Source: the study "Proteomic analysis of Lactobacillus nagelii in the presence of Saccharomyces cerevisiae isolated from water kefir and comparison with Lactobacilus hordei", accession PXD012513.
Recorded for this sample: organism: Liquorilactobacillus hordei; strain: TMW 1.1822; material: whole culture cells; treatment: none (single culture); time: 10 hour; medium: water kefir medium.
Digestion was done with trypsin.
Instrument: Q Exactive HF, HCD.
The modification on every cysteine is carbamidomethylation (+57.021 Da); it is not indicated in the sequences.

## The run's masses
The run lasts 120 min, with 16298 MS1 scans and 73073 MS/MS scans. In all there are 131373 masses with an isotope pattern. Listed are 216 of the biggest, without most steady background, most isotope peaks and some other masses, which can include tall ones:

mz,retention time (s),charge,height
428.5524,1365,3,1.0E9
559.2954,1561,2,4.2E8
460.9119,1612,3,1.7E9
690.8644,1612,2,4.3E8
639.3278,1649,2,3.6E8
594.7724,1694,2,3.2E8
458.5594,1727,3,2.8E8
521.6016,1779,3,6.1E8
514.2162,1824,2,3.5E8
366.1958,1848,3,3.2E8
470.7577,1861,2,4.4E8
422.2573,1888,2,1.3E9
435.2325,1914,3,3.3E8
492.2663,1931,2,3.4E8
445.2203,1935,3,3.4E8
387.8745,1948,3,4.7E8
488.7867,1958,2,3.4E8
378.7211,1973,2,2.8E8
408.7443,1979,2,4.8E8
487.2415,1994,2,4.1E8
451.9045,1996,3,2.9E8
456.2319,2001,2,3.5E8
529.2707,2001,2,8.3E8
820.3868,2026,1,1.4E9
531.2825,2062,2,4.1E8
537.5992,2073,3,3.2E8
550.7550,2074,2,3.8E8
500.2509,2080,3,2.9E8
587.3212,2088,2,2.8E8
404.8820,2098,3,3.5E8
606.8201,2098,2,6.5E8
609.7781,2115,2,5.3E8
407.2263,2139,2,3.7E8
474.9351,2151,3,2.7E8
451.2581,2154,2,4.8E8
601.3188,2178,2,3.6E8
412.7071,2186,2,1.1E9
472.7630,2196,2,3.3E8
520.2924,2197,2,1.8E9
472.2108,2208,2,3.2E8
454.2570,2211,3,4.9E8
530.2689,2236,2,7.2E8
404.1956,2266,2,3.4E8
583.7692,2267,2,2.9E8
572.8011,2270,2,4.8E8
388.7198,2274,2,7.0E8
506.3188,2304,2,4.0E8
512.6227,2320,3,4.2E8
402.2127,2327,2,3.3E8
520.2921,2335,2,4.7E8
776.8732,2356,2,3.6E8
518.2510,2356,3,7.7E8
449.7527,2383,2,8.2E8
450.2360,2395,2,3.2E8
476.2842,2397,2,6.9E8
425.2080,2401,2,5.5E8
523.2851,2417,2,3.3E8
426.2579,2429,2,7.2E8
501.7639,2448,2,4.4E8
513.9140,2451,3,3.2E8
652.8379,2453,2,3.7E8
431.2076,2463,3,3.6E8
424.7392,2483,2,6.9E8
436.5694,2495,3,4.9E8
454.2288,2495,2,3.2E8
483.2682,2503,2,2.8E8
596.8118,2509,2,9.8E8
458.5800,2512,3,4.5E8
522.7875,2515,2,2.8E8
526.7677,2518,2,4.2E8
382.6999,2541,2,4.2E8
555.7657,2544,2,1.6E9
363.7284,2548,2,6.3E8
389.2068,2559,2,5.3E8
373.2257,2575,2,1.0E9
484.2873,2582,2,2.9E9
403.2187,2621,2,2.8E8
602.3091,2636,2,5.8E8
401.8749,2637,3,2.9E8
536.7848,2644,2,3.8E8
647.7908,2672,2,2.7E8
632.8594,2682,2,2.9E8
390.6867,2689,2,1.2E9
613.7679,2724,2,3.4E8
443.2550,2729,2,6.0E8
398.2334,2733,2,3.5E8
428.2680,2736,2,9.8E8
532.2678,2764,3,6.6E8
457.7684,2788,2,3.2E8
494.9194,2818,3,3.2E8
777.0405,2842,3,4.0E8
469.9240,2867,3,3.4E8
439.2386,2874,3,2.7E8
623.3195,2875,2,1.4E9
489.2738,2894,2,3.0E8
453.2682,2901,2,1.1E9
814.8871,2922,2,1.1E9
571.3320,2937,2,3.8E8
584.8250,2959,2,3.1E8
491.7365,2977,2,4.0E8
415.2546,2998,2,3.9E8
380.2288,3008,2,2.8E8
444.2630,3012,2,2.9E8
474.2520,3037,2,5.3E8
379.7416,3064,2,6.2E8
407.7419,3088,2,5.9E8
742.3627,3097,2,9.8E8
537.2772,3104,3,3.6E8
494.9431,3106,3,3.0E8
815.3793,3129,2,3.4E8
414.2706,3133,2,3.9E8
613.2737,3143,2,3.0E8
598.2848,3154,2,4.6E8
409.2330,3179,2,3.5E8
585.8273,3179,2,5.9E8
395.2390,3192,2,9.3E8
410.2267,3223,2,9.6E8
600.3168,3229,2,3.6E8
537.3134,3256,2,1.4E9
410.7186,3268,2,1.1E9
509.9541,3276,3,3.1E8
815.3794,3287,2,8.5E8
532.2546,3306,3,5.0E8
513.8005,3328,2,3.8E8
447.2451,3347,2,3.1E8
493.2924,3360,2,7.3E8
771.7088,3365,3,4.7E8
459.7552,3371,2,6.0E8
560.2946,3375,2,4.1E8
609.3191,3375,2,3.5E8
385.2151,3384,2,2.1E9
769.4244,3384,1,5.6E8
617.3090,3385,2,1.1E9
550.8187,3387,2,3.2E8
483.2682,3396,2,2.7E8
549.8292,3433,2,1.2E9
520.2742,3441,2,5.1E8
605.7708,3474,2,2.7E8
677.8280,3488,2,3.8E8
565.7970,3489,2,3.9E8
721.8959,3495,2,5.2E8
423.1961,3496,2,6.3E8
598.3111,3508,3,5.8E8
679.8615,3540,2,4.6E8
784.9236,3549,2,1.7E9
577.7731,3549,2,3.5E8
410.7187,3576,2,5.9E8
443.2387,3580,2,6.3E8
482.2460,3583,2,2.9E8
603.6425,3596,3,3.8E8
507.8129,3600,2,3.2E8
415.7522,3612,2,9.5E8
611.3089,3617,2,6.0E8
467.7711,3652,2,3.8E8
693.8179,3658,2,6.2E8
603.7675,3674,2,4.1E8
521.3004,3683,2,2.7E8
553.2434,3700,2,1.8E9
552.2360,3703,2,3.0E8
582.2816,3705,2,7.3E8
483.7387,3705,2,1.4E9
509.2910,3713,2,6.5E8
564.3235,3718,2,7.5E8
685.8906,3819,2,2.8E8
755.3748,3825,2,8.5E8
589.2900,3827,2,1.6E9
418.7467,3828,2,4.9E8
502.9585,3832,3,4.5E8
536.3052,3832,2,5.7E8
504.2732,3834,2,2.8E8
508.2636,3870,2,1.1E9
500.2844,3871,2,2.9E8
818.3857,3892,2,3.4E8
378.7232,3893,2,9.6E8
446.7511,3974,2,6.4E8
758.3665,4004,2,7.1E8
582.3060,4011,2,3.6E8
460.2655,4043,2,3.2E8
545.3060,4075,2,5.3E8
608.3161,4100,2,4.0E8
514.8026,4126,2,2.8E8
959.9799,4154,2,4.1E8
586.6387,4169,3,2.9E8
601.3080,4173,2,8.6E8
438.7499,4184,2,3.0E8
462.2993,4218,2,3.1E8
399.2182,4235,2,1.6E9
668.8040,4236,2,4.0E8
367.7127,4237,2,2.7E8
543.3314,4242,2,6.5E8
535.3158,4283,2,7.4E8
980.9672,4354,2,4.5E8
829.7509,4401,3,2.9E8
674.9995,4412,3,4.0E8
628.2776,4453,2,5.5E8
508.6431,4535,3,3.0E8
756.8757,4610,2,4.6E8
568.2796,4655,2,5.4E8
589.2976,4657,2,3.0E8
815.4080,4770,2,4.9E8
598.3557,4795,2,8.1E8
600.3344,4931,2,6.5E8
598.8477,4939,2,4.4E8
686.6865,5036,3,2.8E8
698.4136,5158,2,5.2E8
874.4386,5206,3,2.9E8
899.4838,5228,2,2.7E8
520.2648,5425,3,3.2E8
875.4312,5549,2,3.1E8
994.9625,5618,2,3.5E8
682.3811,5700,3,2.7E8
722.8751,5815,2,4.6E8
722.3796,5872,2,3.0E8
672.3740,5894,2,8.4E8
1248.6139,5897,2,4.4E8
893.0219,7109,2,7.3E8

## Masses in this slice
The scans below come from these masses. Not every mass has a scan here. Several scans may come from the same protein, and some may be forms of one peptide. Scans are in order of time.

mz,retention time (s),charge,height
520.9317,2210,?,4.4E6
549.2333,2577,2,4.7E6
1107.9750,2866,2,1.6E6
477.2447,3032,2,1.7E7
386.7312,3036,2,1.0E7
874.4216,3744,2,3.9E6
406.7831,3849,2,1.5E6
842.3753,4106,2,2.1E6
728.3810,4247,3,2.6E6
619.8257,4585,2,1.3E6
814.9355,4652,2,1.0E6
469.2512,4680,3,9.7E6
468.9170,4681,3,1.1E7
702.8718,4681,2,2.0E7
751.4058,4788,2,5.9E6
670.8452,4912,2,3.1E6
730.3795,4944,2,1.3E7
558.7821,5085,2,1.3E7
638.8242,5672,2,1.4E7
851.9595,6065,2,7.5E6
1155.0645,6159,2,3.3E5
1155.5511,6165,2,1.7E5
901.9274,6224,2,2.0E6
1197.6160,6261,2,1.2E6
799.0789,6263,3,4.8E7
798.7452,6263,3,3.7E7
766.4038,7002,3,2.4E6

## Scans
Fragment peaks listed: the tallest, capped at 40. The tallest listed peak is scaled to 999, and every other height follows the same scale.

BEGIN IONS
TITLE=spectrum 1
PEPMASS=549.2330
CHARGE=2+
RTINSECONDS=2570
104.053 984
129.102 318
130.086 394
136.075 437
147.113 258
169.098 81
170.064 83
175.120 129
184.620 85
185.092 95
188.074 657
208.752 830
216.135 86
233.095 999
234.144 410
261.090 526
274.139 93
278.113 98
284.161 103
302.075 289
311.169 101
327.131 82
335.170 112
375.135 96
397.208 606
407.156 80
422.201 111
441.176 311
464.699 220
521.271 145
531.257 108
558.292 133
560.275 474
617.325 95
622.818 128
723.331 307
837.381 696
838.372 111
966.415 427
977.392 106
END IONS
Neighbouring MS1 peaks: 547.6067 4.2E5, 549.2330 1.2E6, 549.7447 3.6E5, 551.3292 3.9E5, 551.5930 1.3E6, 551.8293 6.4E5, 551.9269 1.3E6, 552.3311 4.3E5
Interpreted peaks: 147.113 y1; 234.144 y2; 397.208 y3; 560.275 y4; 723.331 y5; 837.381 y6; 966.415 y7; 261.090 b2; 375.135 b3; 129.102 y1-18; 130.086 y1-17; 216.135 y2-18; 233.095 a2; 278.113 NY internal; 327.131 YY internal; 407.156 ENY internal; 441.176 NYY internal; 104.053 imm M; 136.075 imm Y
Candidates, best first:
#1 MENYYYSK, 0.99

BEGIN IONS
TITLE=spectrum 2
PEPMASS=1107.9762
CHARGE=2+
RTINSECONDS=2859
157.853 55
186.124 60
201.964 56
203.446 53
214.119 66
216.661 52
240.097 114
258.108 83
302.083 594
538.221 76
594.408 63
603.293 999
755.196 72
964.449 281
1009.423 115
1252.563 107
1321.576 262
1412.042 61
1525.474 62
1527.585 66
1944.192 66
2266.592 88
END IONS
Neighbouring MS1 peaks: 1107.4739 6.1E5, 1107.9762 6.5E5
Interpreted peaks: nothing assigned
Candidates, best first: unknown

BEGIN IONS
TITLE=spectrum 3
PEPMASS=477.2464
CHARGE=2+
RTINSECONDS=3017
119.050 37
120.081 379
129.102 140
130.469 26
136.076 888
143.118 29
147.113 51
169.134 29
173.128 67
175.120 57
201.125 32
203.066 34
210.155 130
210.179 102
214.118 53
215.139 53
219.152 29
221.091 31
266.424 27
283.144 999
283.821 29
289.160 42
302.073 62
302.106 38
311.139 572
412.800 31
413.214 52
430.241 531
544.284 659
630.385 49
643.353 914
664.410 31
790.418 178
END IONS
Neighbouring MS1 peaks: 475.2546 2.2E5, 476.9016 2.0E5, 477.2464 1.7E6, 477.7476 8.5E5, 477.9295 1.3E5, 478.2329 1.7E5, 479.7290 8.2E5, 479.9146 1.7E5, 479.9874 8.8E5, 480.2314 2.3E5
Interpreted peaks: 175.120 y1; 430.241 y4; 544.284 y5; 643.353 y6; 790.418 y7; 311.139 b2; 413.214 y4-17; 283.144 a2; 214.118 VN internal; 120.081 imm F; 136.076 imm Y
Candidates, best first:
#1 YFVNPTGR, 0.99

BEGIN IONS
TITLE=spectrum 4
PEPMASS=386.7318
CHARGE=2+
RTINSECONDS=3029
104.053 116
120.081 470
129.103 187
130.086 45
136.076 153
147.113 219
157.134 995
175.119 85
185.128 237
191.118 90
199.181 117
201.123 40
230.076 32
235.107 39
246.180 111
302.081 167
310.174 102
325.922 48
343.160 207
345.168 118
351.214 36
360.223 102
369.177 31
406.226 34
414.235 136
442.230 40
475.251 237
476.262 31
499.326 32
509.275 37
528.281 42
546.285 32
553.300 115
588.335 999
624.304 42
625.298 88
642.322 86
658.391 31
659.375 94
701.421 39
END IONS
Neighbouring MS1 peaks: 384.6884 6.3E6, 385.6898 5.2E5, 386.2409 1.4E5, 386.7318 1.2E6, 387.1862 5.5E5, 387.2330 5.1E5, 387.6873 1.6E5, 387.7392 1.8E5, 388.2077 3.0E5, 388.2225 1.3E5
Interpreted peaks: 147.113 y1; 246.180 y2; 360.223 y3; 475.251 y4; 588.335 y5; 701.421 y6; 351.214 y6^2; 185.128 b2; 129.103 y1-18; 130.086 y1-17; 509.275 b5-18; 157.134 a2; 230.076 DN internal; 343.160 LDN internal; 442.230 LDNV internal
Candidates, best first:
#1 ALLDNVK, 0.99

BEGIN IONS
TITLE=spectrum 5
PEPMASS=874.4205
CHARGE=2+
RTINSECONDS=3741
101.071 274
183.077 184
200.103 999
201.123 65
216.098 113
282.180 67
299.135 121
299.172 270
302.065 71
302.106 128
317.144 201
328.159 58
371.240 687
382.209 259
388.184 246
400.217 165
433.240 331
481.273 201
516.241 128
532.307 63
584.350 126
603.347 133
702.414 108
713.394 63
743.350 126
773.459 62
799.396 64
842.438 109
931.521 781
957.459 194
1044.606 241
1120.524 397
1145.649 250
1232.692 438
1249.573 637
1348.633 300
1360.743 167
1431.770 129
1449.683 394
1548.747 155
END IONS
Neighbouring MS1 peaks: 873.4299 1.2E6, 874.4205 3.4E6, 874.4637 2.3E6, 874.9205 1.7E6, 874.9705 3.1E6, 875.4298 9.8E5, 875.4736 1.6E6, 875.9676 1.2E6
Interpreted peaks: 371.240 y3; 584.350 y5; 713.394 y6; 842.438 y7; 957.459 y8; 1120.524 y9; 1249.573 y10; 1348.633 y11; 1449.683 y12; 1548.747 y13; 200.103 b2; 299.172 b3; 400.217 b4; 183.077 b2-17; 382.209 b4-18; 481.273 b5-18; 201.123 VT internal; 101.071 imm Q
Candidates, best first:
#1 AQVTVEYDEENVPVR, 0.90

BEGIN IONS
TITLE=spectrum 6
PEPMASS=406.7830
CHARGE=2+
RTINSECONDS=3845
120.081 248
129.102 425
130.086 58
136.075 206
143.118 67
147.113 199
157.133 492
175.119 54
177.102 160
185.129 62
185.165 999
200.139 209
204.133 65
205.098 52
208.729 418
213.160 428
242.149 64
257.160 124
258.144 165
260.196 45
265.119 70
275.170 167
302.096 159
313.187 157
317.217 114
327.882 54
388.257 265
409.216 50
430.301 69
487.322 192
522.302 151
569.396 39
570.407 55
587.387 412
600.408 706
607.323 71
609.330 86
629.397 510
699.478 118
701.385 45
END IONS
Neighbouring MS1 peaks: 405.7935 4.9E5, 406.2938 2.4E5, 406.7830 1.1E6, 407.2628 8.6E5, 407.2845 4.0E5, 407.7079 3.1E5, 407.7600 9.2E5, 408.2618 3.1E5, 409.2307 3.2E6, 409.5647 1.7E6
Interpreted peaks: 147.113 y1; 275.170 y2; 388.257 y3; 487.322 y4; 600.408 y5; 699.478 y6; 213.160 b2; 129.102 y1-18; 130.086 y1-17; 257.160 y2-18; 258.144 y2-17; 185.165 a2; 242.149 IQ internal
Candidates, best first:
#1 LVIVIQK, 0.99

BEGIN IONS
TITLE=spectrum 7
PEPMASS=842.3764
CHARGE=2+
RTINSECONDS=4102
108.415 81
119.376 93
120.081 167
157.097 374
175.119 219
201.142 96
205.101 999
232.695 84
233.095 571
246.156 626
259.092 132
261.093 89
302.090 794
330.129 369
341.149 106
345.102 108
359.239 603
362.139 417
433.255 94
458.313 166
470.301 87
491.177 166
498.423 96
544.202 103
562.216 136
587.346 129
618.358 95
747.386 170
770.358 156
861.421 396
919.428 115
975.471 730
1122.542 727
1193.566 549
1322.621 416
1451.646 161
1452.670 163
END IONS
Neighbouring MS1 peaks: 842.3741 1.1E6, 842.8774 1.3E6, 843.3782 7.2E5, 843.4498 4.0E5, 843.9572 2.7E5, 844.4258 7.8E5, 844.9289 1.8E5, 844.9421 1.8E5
Interpreted peaks: 175.119 y1; 246.156 y2; 359.239 y3; 458.313 y4; 587.346 y5; 747.386 y6; 861.421 y7; 975.471 y8; 1122.542 y9; 1193.566 y10; 1322.621 y11; 1451.646 y12; 233.095 b2; 362.139 b3; 491.177 b4; 562.216 b5; 544.202 b5-18; 205.101 a2; 259.092 EE internal; 330.129 EEA internal; 120.081 imm F
Candidates, best first:
#1 TMEEAFNNCEVIAR, 0.99

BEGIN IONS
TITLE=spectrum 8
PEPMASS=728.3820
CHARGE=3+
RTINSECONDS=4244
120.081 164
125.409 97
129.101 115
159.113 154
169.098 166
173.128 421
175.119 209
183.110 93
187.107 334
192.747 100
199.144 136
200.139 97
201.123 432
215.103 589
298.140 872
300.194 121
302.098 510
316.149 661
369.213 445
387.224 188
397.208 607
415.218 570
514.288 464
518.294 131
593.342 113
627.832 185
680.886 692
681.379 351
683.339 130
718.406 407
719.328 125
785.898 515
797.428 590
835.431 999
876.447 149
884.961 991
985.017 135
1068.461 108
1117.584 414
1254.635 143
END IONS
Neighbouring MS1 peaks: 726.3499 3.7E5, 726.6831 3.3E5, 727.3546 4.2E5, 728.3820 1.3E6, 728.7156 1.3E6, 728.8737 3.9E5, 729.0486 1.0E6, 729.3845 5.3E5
Interpreted peaks: 175.119 y1; 518.294 y4; 718.406 y6; 1117.584 y10; 1254.635 y11; 627.832 y11^2; 785.898 y14^2; 835.431 y15^2; 884.961 y16^2; 985.017 y18^2; 215.103 b2; 316.149 b3; 415.218 b4; 514.288 b5; 683.339 y12-17^2; 876.447 y16-17^2; 298.140 b3-18; 397.208 b4-18; 187.107 a2; 387.224 a4; 173.128 TV-28 internal; 199.144 VV internal; 201.123 TV internal; 300.194 TVV internal
Candidates, best first:
#1 VDTVVVSTQHADNVSLETIR, 0.99

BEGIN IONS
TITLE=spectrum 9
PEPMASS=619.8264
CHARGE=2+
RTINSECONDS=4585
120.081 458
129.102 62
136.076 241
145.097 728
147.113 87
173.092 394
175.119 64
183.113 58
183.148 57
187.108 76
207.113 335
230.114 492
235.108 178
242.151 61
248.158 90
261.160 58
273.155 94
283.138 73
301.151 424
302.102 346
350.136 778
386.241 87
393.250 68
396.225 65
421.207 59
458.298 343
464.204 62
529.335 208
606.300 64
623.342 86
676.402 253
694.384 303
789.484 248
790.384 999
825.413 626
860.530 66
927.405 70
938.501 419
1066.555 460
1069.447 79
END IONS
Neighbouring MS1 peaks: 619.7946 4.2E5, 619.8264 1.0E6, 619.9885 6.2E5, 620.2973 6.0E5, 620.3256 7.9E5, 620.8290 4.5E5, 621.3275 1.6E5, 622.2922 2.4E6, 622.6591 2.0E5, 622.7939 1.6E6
Interpreted peaks: 147.113 y1; 393.250 y3; 623.342 y5; 694.384 y6; 825.413 y7; 938.501 y8; 1066.555 y10; 173.092 b2; 230.114 b3; 301.151 b4; 129.102 y1-18; 283.138 b4-18; 396.225 b5-18; 145.097 a2; 273.155 a4; 242.151 GAI internal; 120.081 imm F
Candidates, best first:
#1 TAGAIMATEFVK, 0.99
Further peaks fit a co-eluting peptide: LTHQSMDNAALFAPITK (3+), giving 248.158 y2; 458.298 y4; 529.335 y5; 676.402 y6; 789.484 y7; 860.530 y8; 927.405 b8

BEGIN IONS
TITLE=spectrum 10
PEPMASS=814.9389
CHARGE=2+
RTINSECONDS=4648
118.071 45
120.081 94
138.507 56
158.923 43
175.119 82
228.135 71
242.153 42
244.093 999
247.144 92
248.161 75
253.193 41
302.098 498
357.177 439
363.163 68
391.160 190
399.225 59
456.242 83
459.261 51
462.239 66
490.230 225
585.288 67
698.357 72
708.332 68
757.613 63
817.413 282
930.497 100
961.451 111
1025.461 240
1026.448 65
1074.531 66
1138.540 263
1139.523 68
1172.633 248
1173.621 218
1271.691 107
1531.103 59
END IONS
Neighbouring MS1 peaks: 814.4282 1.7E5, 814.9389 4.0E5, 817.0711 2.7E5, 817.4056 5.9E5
Interpreted peaks: 248.161 y2; 817.413 y7; 930.497 y8; 1172.633 y10; 1271.691 y11; 244.093 b2; 357.177 b3; 456.242 b4; 585.288 b5; 228.135 LN internal
Candidates, best first:
#1 DQIVELLNQQQATK with an M+1 precursor, 0.99

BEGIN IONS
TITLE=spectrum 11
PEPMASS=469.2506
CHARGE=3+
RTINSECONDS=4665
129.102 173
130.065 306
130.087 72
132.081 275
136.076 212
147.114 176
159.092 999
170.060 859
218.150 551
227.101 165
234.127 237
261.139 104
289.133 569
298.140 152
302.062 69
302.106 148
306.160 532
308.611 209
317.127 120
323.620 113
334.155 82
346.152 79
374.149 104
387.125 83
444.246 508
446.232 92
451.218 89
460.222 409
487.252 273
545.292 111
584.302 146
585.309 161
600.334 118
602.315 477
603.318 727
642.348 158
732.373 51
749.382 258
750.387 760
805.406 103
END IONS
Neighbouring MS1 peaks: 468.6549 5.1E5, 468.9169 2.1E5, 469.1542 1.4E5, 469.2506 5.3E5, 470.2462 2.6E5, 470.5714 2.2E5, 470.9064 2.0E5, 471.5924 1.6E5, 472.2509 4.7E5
Interpreted peaks: 147.114 y1; 218.150 y2; 487.252 y5; 600.334 y6; 642.348 b6; 805.406 b7; 129.102 y1-18; 130.087 y1-17; 227.101 b2-17; 136.076 imm Y
Candidates, best first:
#1 KDGILDYLGPDAK with an M+1 precursor, 0.85

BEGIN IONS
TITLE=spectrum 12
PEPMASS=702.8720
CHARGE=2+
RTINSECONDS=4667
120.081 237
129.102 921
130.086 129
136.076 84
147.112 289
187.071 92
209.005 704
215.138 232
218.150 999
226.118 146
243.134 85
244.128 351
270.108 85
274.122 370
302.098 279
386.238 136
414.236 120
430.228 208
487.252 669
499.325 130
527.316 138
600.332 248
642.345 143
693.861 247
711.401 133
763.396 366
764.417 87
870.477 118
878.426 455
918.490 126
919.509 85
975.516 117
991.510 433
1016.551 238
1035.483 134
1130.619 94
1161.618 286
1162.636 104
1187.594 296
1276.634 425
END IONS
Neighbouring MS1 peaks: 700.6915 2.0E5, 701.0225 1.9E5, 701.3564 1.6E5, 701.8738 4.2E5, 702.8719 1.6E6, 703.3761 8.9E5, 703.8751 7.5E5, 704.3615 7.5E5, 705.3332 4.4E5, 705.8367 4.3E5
Interpreted peaks: 147.112 y1; 218.150 y2; 430.228 y4; 487.252 y5; 600.332 y6; 763.396 y7; 878.426 y8; 991.510 y9; 1161.618 y11; 1276.634 y12; 244.128 b2; 414.236 b4; 527.316 b5; 642.345 b6; 918.490 b8; 975.516 b9; 1187.594 b11; 129.102 y1-18; 130.086 y1-17; 226.118 b2-18; 386.238 a4; 499.325 a5; 693.861 precursor-18^2; 187.071 DA internal; 270.108 GPD internal; 136.076 imm Y
Candidates, best first:
#1 KDGILDYLGPDAK, 0.99

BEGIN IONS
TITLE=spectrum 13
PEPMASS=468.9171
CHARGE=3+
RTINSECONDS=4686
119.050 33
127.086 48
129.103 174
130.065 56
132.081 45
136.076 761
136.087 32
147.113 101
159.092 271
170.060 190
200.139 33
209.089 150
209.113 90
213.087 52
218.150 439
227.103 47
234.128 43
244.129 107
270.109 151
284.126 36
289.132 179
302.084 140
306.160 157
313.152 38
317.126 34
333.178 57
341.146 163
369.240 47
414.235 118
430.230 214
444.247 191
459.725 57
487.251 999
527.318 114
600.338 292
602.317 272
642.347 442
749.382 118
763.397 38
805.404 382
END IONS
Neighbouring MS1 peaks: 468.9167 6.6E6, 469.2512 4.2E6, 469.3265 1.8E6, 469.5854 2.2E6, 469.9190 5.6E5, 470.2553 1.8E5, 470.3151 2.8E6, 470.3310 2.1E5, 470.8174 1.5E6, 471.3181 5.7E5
The same neutral mass as scan 12, in a different charge state and at about the same time. Shared peaks include scan 12's b5, b6, y1, y2, y4, y5, y6 and y7.
Interpreted peaks: 147.113 y1; 218.150 y2; 333.178 y3; 430.230 y4; 487.251 y5; 600.338 y6; 763.397 y7; 244.129 b2; 414.235 b4; 527.318 b5; 642.347 b6; 805.404 b7; 129.103 y1-18; 200.139 y2-18; 227.103 b2-17; 284.126 b3-17; 213.087 PD internal; 270.109 GPD internal; 341.146 GPDA internal; 136.076 imm Y
Candidates, best first:
#1 KDGILDYLGPDAK, 0.99

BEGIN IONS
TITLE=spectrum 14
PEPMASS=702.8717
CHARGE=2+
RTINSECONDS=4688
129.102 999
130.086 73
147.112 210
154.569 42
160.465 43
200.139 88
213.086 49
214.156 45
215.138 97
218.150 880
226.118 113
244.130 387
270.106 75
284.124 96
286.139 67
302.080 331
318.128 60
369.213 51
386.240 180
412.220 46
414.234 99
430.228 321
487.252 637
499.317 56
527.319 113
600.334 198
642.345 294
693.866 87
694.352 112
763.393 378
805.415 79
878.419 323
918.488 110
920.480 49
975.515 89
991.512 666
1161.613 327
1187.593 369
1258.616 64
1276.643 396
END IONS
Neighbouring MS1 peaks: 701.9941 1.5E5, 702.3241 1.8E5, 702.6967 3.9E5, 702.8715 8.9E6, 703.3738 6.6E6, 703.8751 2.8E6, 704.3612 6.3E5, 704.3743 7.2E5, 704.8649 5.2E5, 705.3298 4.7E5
The same precursor as scan 12 and at about the same time. Shared peaks include that scan's y4, y5, y6, y7, y8, y9, y11 and y12.
Interpreted peaks: 147.112 y1; 218.150 y2; 430.228 y4; 487.252 y5; 600.334 y6; 763.393 y7; 878.419 y8; 991.512 y9; 1161.613 y11; 1276.643 y12; 244.130 b2; 414.234 b4; 527.319 b5; 642.345 b6; 805.415 b7; 918.488 b8; 975.515 b9; 1187.593 b11; 1258.616 b12; 129.102 y1-18; 130.086 y1-17; 200.139 y2-18; 412.220 y4-18; 226.118 b2-18; 284.124 b3-17; 386.240 a4; 693.866 precursor-18^2; 694.352 precursor-17^2; 213.086 PD internal; 270.106 GPD internal; 286.139 DGI internal
Candidates, best first:
#1 KDGILDYLGPDAK, 0.99

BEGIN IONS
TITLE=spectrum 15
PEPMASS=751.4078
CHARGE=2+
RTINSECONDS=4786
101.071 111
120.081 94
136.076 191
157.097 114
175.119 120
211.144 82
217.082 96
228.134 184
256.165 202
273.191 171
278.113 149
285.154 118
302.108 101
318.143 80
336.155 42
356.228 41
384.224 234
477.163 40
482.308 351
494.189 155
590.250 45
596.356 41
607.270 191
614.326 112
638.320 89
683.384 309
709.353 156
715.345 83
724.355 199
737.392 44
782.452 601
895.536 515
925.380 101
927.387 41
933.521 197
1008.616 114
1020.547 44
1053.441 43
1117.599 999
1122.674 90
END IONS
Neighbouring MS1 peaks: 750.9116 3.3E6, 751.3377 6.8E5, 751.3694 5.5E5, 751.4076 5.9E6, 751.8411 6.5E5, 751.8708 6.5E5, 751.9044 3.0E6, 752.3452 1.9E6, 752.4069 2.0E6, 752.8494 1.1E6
Interpreted peaks: 175.119 y1; 482.308 y4; 596.356 y5; 683.384 y6; 782.452 y7; 895.536 y8; 1008.616 y9; 1122.674 y10; 217.082 b2; 494.189 b4; 607.270 b5; 477.163 b4-17; 590.250 b5-17; 211.144 PI internal; 228.134 NL internal; 278.113 YN internal; 136.076 imm Y
Candidates, best first:
#1 TDYNLIVSNPPIR, 0.90

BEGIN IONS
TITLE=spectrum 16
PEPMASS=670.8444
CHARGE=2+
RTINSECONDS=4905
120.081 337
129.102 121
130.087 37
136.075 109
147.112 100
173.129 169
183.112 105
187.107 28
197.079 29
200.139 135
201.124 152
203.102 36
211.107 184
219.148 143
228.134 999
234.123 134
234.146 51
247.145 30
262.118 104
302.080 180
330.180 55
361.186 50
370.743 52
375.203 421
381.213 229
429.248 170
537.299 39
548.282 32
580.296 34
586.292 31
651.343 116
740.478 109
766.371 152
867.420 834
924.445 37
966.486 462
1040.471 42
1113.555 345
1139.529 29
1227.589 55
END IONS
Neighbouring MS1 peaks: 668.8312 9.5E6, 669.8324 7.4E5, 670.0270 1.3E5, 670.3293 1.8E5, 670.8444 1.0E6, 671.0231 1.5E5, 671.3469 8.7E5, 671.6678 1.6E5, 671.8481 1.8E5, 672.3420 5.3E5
Interpreted peaks: 147.112 y1; 234.146 y2; 381.213 y3; 537.299 y5; 651.343 y6; 766.371 y7; 867.420 y8; 966.486 y9; 1113.555 y10; 1227.589 y11; 228.134 b2; 375.203 b3; 129.102 y1-18; 130.087 y1-17; 211.107 b2-17; 200.139 a2; 173.129 VT-28 internal; 183.112 VT-18 internal; 201.124 VT internal; 219.148 FV-28 internal; 234.123 NF-28 internal; 247.145 FV internal; 262.118 NF internal; 361.186 NFV internal; 120.081 imm F
Candidates, best first:
#1 INFVTDNGVFSK, 0.99

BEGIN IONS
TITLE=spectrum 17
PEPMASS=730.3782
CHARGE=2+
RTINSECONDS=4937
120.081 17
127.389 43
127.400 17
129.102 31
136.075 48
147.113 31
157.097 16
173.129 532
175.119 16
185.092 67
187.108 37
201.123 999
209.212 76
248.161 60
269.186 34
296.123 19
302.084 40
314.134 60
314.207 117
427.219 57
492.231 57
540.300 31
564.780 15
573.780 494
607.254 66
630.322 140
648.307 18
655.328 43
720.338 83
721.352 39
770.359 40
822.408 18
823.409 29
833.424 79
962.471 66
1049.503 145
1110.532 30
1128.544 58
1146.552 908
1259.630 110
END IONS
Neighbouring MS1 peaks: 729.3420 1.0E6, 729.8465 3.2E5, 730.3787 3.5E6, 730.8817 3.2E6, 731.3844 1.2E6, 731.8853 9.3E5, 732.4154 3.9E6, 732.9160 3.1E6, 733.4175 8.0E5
Interpreted peaks: 147.113 y1; 248.161 y2; 492.231 y4; 607.254 y5; 720.338 y6; 833.424 y7; 962.471 y8; 1049.503 y9; 1146.552 y10; 573.780 y10^2; 1259.630 y11; 630.322 y11^2; 201.123 b2; 314.207 b3; 129.102 y1-18; 1128.544 y10-18; 564.780 y10-18^2; 173.129 a2; 157.097 PS-28 internal; 185.092 PS internal; 296.123 PSE-18 internal; 314.134 PSE internal; 427.219 IPSE internal; 540.300 PSELL internal; 655.328 PSELLD internal
Candidates, best first:
#1 TVIPSELLDDETK, 0.99

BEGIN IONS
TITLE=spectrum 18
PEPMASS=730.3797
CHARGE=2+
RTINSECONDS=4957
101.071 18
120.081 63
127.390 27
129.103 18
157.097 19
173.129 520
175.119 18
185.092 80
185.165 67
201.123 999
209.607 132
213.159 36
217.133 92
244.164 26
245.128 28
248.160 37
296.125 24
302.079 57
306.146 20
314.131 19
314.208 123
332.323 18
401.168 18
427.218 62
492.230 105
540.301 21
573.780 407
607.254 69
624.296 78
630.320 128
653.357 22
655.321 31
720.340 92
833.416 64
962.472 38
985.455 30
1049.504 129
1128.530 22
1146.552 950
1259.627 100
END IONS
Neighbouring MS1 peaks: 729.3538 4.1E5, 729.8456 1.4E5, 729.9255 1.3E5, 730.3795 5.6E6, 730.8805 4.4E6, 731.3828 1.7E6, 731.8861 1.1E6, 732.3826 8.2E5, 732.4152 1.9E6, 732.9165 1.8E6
Same precursor as scan 17 and at about the same time. Recurring here: that scan's y6, y7, y8, y9, y10, y10^2, y11 and y11^2.
Interpreted peaks: 248.160 y2; 492.230 y4; 607.254 y5; 720.340 y6; 833.416 y7; 962.472 y8; 1049.504 y9; 1146.552 y10; 573.780 y10^2; 1259.627 y11; 630.320 y11^2; 201.123 b2; 314.208 b3; 129.103 y1-18; 1128.530 y10-18; 173.129 a2; 157.097 PS-28 internal; 185.092 PS internal; 185.165 VI-28 internal; 213.159 VI internal; 427.218 IPSE internal; 540.301 PSELL internal
Candidates, best first:
#1 TVIPSELLDDETK, 0.99

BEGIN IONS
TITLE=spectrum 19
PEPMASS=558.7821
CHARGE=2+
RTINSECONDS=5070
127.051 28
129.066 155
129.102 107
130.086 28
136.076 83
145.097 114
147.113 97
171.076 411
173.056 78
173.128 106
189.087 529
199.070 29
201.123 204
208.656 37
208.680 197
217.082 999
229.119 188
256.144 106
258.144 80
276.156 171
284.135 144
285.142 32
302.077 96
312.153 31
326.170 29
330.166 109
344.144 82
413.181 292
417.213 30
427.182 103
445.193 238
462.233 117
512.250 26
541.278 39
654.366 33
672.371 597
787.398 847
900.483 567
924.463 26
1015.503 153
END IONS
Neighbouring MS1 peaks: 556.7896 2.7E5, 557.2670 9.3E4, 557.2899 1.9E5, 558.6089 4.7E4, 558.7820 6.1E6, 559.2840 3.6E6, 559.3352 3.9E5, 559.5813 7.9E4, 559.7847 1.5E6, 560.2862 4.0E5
Interpreted peaks: 147.113 y1; 276.156 y2; 462.233 y3; 672.371 y5; 787.398 y6; 900.483 y7; 1015.503 y8; 217.082 b2; 330.166 b3; 445.193 b4; 129.102 y1-18; 130.086 y1-17; 258.144 y2-18; 541.278 y4-18; 654.366 y5-18; 199.070 b2-18; 312.153 b3-18; 427.182 b4-18; 189.087 a2; 201.123 DI-28 internal; 229.119 DI internal; 326.170 DLP internal; 344.144 DID internal; 413.181 PWE internal; 512.250 DLPW internal
Candidates, best first:
#1 TDIDLPWEK, 0.99

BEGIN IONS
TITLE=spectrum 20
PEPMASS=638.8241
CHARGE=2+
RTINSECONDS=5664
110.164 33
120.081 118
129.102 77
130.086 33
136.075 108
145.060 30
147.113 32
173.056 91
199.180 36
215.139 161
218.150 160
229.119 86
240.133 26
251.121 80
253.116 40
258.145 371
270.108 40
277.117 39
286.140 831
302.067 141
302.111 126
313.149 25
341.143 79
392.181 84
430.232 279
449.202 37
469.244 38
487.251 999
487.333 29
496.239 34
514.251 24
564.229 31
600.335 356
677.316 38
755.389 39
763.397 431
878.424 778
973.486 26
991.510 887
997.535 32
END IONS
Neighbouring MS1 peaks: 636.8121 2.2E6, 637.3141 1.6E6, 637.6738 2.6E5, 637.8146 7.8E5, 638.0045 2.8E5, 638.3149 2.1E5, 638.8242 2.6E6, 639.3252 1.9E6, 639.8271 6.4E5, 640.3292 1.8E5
Relative to scan 14, the neutral mass is about 128.10 Da lighter. Shared peaks include scan 14's y1, y2, y4, y5, y6, y7, y8 and y9. Shifted by that mass: that scan's b4 to 286.140 (b3 here), b6 to 514.251 (b5 here), b7 to 677.316 (b6 here).
Interpreted peaks: 147.113 y1; 218.150 y2; 430.232 y4; 487.251 y5; 600.335 y6; 763.397 y7; 878.424 y8; 991.510 y9; 173.056 b2; 286.140 b3; 514.251 b5; 677.316 b6; 129.102 y1-18; 130.086 y1-17; 469.244 y5-18; 496.239 b5-18; 145.060 a2; 258.145 a3; 229.119 LD internal; 270.108 GPD internal; 341.143 GPDA internal; 392.181 LDY internal; 449.202 DYLG internal; 136.075 imm Y
Candidates, best first:
#1 DGILDYLGPDAK, 0.99

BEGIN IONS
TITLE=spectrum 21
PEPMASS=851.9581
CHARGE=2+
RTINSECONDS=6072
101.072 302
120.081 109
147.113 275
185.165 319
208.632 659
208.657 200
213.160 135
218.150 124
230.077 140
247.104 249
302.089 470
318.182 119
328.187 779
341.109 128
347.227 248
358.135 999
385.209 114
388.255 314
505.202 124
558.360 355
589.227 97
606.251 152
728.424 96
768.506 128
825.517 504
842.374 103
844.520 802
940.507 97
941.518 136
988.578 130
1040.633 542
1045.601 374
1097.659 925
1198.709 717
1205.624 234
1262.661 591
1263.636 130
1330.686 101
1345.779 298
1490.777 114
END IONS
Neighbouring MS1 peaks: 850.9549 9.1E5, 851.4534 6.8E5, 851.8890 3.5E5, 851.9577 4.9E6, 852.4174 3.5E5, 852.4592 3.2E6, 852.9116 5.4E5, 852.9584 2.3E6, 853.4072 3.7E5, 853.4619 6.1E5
Interpreted peaks: 147.113 y1; 218.150 y2; 388.255 y4; 558.360 y6; 768.506 y8; 825.517 y9; 988.578 y10; 1045.601 y11; 1205.624 y12; 1262.661 y13; 1490.777 y15; 213.160 b2; 328.187 b3; 185.165 a2
Candidates, best first:
#1 VLDLGCGYGPIGLGIAK, 0.90

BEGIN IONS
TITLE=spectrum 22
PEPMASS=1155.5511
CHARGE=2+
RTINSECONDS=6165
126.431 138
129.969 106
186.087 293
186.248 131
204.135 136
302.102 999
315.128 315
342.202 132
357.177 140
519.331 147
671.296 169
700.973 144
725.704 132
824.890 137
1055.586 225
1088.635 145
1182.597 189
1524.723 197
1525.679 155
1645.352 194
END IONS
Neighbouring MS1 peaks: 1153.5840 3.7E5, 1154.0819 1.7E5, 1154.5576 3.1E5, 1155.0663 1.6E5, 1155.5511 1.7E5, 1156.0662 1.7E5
Interpreted peaks: 204.135 y2; 186.087 b2; 315.128 b3; 671.296 b6; 357.177 ELN internal
Candidates, best first:
#1 NAELNEIENVN(+0.98)IWESSVYGK with an M+1 precursor, 0.20
#2 NAELNEIEN(+0.98)VNIWESSVYGK with an M+1 precursor, 0.20
#3 NAELN(+0.98)EIENVNIWESSVYGK with an M+1 precursor, 0.10
#4 NAELNEIENVNIWESSVYGK with an M+2 precursor, 0.05
The extra dalton could be deamidation or an isotope peak.

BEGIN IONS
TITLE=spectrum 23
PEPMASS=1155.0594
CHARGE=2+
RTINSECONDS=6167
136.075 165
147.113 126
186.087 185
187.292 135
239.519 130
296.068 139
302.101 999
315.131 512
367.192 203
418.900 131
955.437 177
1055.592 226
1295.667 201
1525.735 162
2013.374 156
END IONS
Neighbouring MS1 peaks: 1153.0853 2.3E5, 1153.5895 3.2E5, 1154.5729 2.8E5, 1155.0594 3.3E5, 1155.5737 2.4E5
Interpreted peaks: 147.113 y1; 367.192 y3; 955.437 y8; 186.087 b2; 315.131 b3; 136.075 imm Y
Candidates, best first:
#1 NAELNEIENVNIWESSVYGK with an M+1 precursor, 0.85

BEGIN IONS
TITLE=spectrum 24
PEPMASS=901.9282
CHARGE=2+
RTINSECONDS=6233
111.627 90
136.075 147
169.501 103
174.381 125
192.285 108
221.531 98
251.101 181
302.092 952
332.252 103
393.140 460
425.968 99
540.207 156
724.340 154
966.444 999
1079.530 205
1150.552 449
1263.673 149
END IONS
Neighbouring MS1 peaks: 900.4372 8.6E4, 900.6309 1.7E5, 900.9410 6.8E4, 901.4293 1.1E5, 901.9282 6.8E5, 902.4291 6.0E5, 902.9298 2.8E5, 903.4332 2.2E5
Interpreted peaks: 966.444 y8; 1079.530 y9; 1150.552 y10; 393.140 b3; 540.207 b4; 724.340 b6; 251.101 a2; 136.075 imm Y
Candidates, best first:
#1 DYNFLAIPVTDYDEK, 0.90

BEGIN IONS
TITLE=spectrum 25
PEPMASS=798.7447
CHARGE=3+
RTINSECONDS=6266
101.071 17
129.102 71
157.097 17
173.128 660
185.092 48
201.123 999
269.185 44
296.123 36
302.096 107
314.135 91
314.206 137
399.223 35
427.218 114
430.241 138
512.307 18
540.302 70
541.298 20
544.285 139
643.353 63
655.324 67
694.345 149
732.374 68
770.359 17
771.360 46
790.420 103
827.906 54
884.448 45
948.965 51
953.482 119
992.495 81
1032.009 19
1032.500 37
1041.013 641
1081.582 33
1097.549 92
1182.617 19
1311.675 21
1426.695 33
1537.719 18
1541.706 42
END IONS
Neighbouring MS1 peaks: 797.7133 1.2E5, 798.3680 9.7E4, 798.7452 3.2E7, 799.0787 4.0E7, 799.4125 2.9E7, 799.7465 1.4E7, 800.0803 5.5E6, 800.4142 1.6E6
Relative to scan 18, this peptide measures about 934.47 Da heavier. Recurring here: scan 18's b2 and b3. Moved by the same mass, divided by the ion's charge: scan 18's y2 to 1182.617 (y10 here), y4 to 1426.695 (y12 here), y5 to 1541.706 (y13 here), y10^2 to 1041.013 (y18^2 here), y11^2 to 1097.549 (y19^2 here).
Interpreted peaks: 430.241 y4; 544.285 y5; 643.353 y6; 790.420 y7; 953.482 y8; 1081.582 y9; 541.298 y9^2; 1182.617 y10; 1311.675 y11; 1426.695 y12; 1541.706 y13; 771.360 y13^2; 827.906 y14^2; 884.448 y15^2; 948.965 y16^2; 992.495 y17^2; 1041.013 y18^2; 694.345 y18^3; 1097.549 y19^2; 201.123 b2; 314.206 b3; 1032.009 y18-18^2; 1032.500 y18-17^2; 173.128 a2; 157.097 PS-28 internal; 185.092 PS internal; 296.123 PSE-18 internal; 314.135 PSE internal; 427.218 IPSE internal; 540.302 PSELL internal
Candidates, best first:
#1 TVIPSELLDDETKYFVNPTGR, 0.99

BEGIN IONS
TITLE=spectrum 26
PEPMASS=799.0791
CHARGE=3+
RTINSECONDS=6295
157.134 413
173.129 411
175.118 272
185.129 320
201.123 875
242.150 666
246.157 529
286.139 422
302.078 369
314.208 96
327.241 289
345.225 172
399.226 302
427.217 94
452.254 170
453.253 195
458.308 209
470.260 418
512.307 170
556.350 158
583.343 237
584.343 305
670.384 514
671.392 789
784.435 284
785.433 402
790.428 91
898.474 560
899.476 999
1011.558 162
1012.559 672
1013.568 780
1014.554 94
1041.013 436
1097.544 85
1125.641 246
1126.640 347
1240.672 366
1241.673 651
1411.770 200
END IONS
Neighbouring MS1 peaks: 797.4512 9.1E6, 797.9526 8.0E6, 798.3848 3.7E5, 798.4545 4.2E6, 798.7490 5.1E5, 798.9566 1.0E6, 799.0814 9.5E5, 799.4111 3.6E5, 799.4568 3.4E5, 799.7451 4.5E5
Interpreted peaks: 175.118 y1; 790.428 y7; 1041.013 y18^2; 1097.544 y19^2; 201.123 b2; 314.208 b3; 173.129 a2
Candidates, best first:
#1 TVIPSELLDDETKYFVNPTGR with an M+1 precursor, 0.60

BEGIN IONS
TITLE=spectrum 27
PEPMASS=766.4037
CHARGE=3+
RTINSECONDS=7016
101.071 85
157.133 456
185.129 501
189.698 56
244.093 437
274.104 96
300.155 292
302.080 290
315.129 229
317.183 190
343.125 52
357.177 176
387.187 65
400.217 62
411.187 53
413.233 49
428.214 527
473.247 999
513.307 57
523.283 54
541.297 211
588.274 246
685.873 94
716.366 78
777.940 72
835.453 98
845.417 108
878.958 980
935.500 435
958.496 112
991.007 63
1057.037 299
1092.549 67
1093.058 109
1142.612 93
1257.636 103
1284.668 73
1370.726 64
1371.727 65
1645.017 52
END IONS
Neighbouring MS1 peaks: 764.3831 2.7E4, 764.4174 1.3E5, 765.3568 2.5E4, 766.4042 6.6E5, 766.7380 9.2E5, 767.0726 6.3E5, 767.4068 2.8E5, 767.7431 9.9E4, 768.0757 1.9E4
Interpreted peaks: 473.247 y4; 588.274 y5; 716.366 y6; 845.417 y7; 958.496 y8; 1142.612 y10; 1257.636 y11; 1370.726 y12; 685.873 y12^2; 777.940 y14^2; 835.453 y15^2; 878.958 y16^2; 935.500 y17^2; 1057.037 y19^2; 1092.549 y20^2; 185.129 b2; 300.155 b3; 428.214 b4; 541.297 b5; 991.007 y18-17^2; 411.187 b4-17; 523.283 b5-18; 157.133 a2; 400.217 a4; 513.307 a5; 244.093 DQ internal; 274.104 SDA internal; 315.129 ADQ internal; 357.177 DQI internal; 387.187 ISDA internal; 101.071 imm Q; 1093.058 y20^2 iso1; 1371.727 y12 iso1
Candidates, best first:
#1 IADQISDAILDALLEKDPNSR, 0.99

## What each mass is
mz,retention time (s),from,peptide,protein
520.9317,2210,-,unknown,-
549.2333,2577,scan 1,MENYYYSK,16S rRNA methyltransferase (A0A3S6QMN9)
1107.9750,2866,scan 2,unknown,-
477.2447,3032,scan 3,YFVNPTGR,metK
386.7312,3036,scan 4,ALLDNVK,16S rRNA methyltransferase (A0A3S6QMN9)
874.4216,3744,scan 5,AQVTVEYDEENVPVR,metK
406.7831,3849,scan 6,LVIVIQK,16S rRNA methyltransferase (A0A3S6QMN9)
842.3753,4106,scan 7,TMEEAFNNCEVIAR,16S rRNA methyltransferase (A0A3S6QMN9)
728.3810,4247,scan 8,VDTVVVSTQHADNVSLETIR,metK
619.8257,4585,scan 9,TAGAIMATEFVK,Magnesium transporter MgtE (A0A3S6QMX3)
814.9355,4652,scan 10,DQIVELLNQQQATK with an M+1 precursor,Magnesium transporter MgtE (A0A3S6QMX3)
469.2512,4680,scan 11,KDGILDYLGPDAK with an M+1 precursor,metK
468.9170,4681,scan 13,KDGILDYLGPDAK,metK
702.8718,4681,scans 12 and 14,KDGILDYLGPDAK,metK
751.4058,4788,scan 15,TDYNLIVSNPPIR,16S rRNA methyltransferase (A0A3S6QMN9)
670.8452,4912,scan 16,INFVTDNGVFSK,16S rRNA methyltransferase (A0A3S6QMN9)
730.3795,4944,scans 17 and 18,TVIPSELLDDETK,metK
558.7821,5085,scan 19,TDIDLPWEK,metK
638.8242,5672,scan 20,DGILDYLGPDAK,metK
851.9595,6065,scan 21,VLDLGCGYGPIGLGIAK,16S rRNA methyltransferase (A0A3S6QMN9)
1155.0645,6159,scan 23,NAELNEIENVNIWESSVYGK with an M+1 precursor,16S rRNA methyltransferase (A0A3S6QMN9)
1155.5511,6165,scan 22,NAELNEIENVN(+0.98)IWESSVYGK with an M+1 precursor (only a guess),"16S rRNA methyltransferase (A0A3S6QMN9), if the peptide is right"
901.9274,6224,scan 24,DYNFLAIPVTDYDEK,Magnesium transporter MgtE (A0A3S6QMX3)
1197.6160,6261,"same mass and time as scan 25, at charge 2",TVIPSELLDDETKYFVNPTGR,metK
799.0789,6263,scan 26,TVIPSELLDDETKYFVNPTGR with an M+1 precursor (uncertain),"metK, if the peptide is right"
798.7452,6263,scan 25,TVIPSELLDDETKYFVNPTGR,metK
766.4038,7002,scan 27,IADQISDAILDALLEKDPNSR,metK

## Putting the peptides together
- Scans 1, 4, 6, 7, 15, 16, 21 and 23: 8 peptides of 16S rRNA methyltransferase (BSQ49_02860, A0A3S6QMN9, Liquorilactobacillus hordei). These scans cover residues 1-8, 28-39, 48-54, 63-79, 102-121, 125-137, 160-166 and 176-189 of its 202 residues. Scan 22 may belong here too.
- Scans 3, 5, 8, 11, 12, 13, 14, 17, 18, 19, 20, 25 and 27: 9 peptides of S-adenosylmethionine synthase (metK, A0A3Q8CXU8, Liquorilactobacillus hordei). These scans cover residues 20-40, 164-211, 221-241 and 375-383 of its 396 residues. Scan 26 may belong here too.
- Scans 9, 10 and 24: 3 peptides of Magnesium transporter MgtE (BSQ49_03300, A0A3S6QMX3, Liquorilactobacillus hordei). These scans cover residues 13-26, 138-149 and 229-243 of its 455 residues.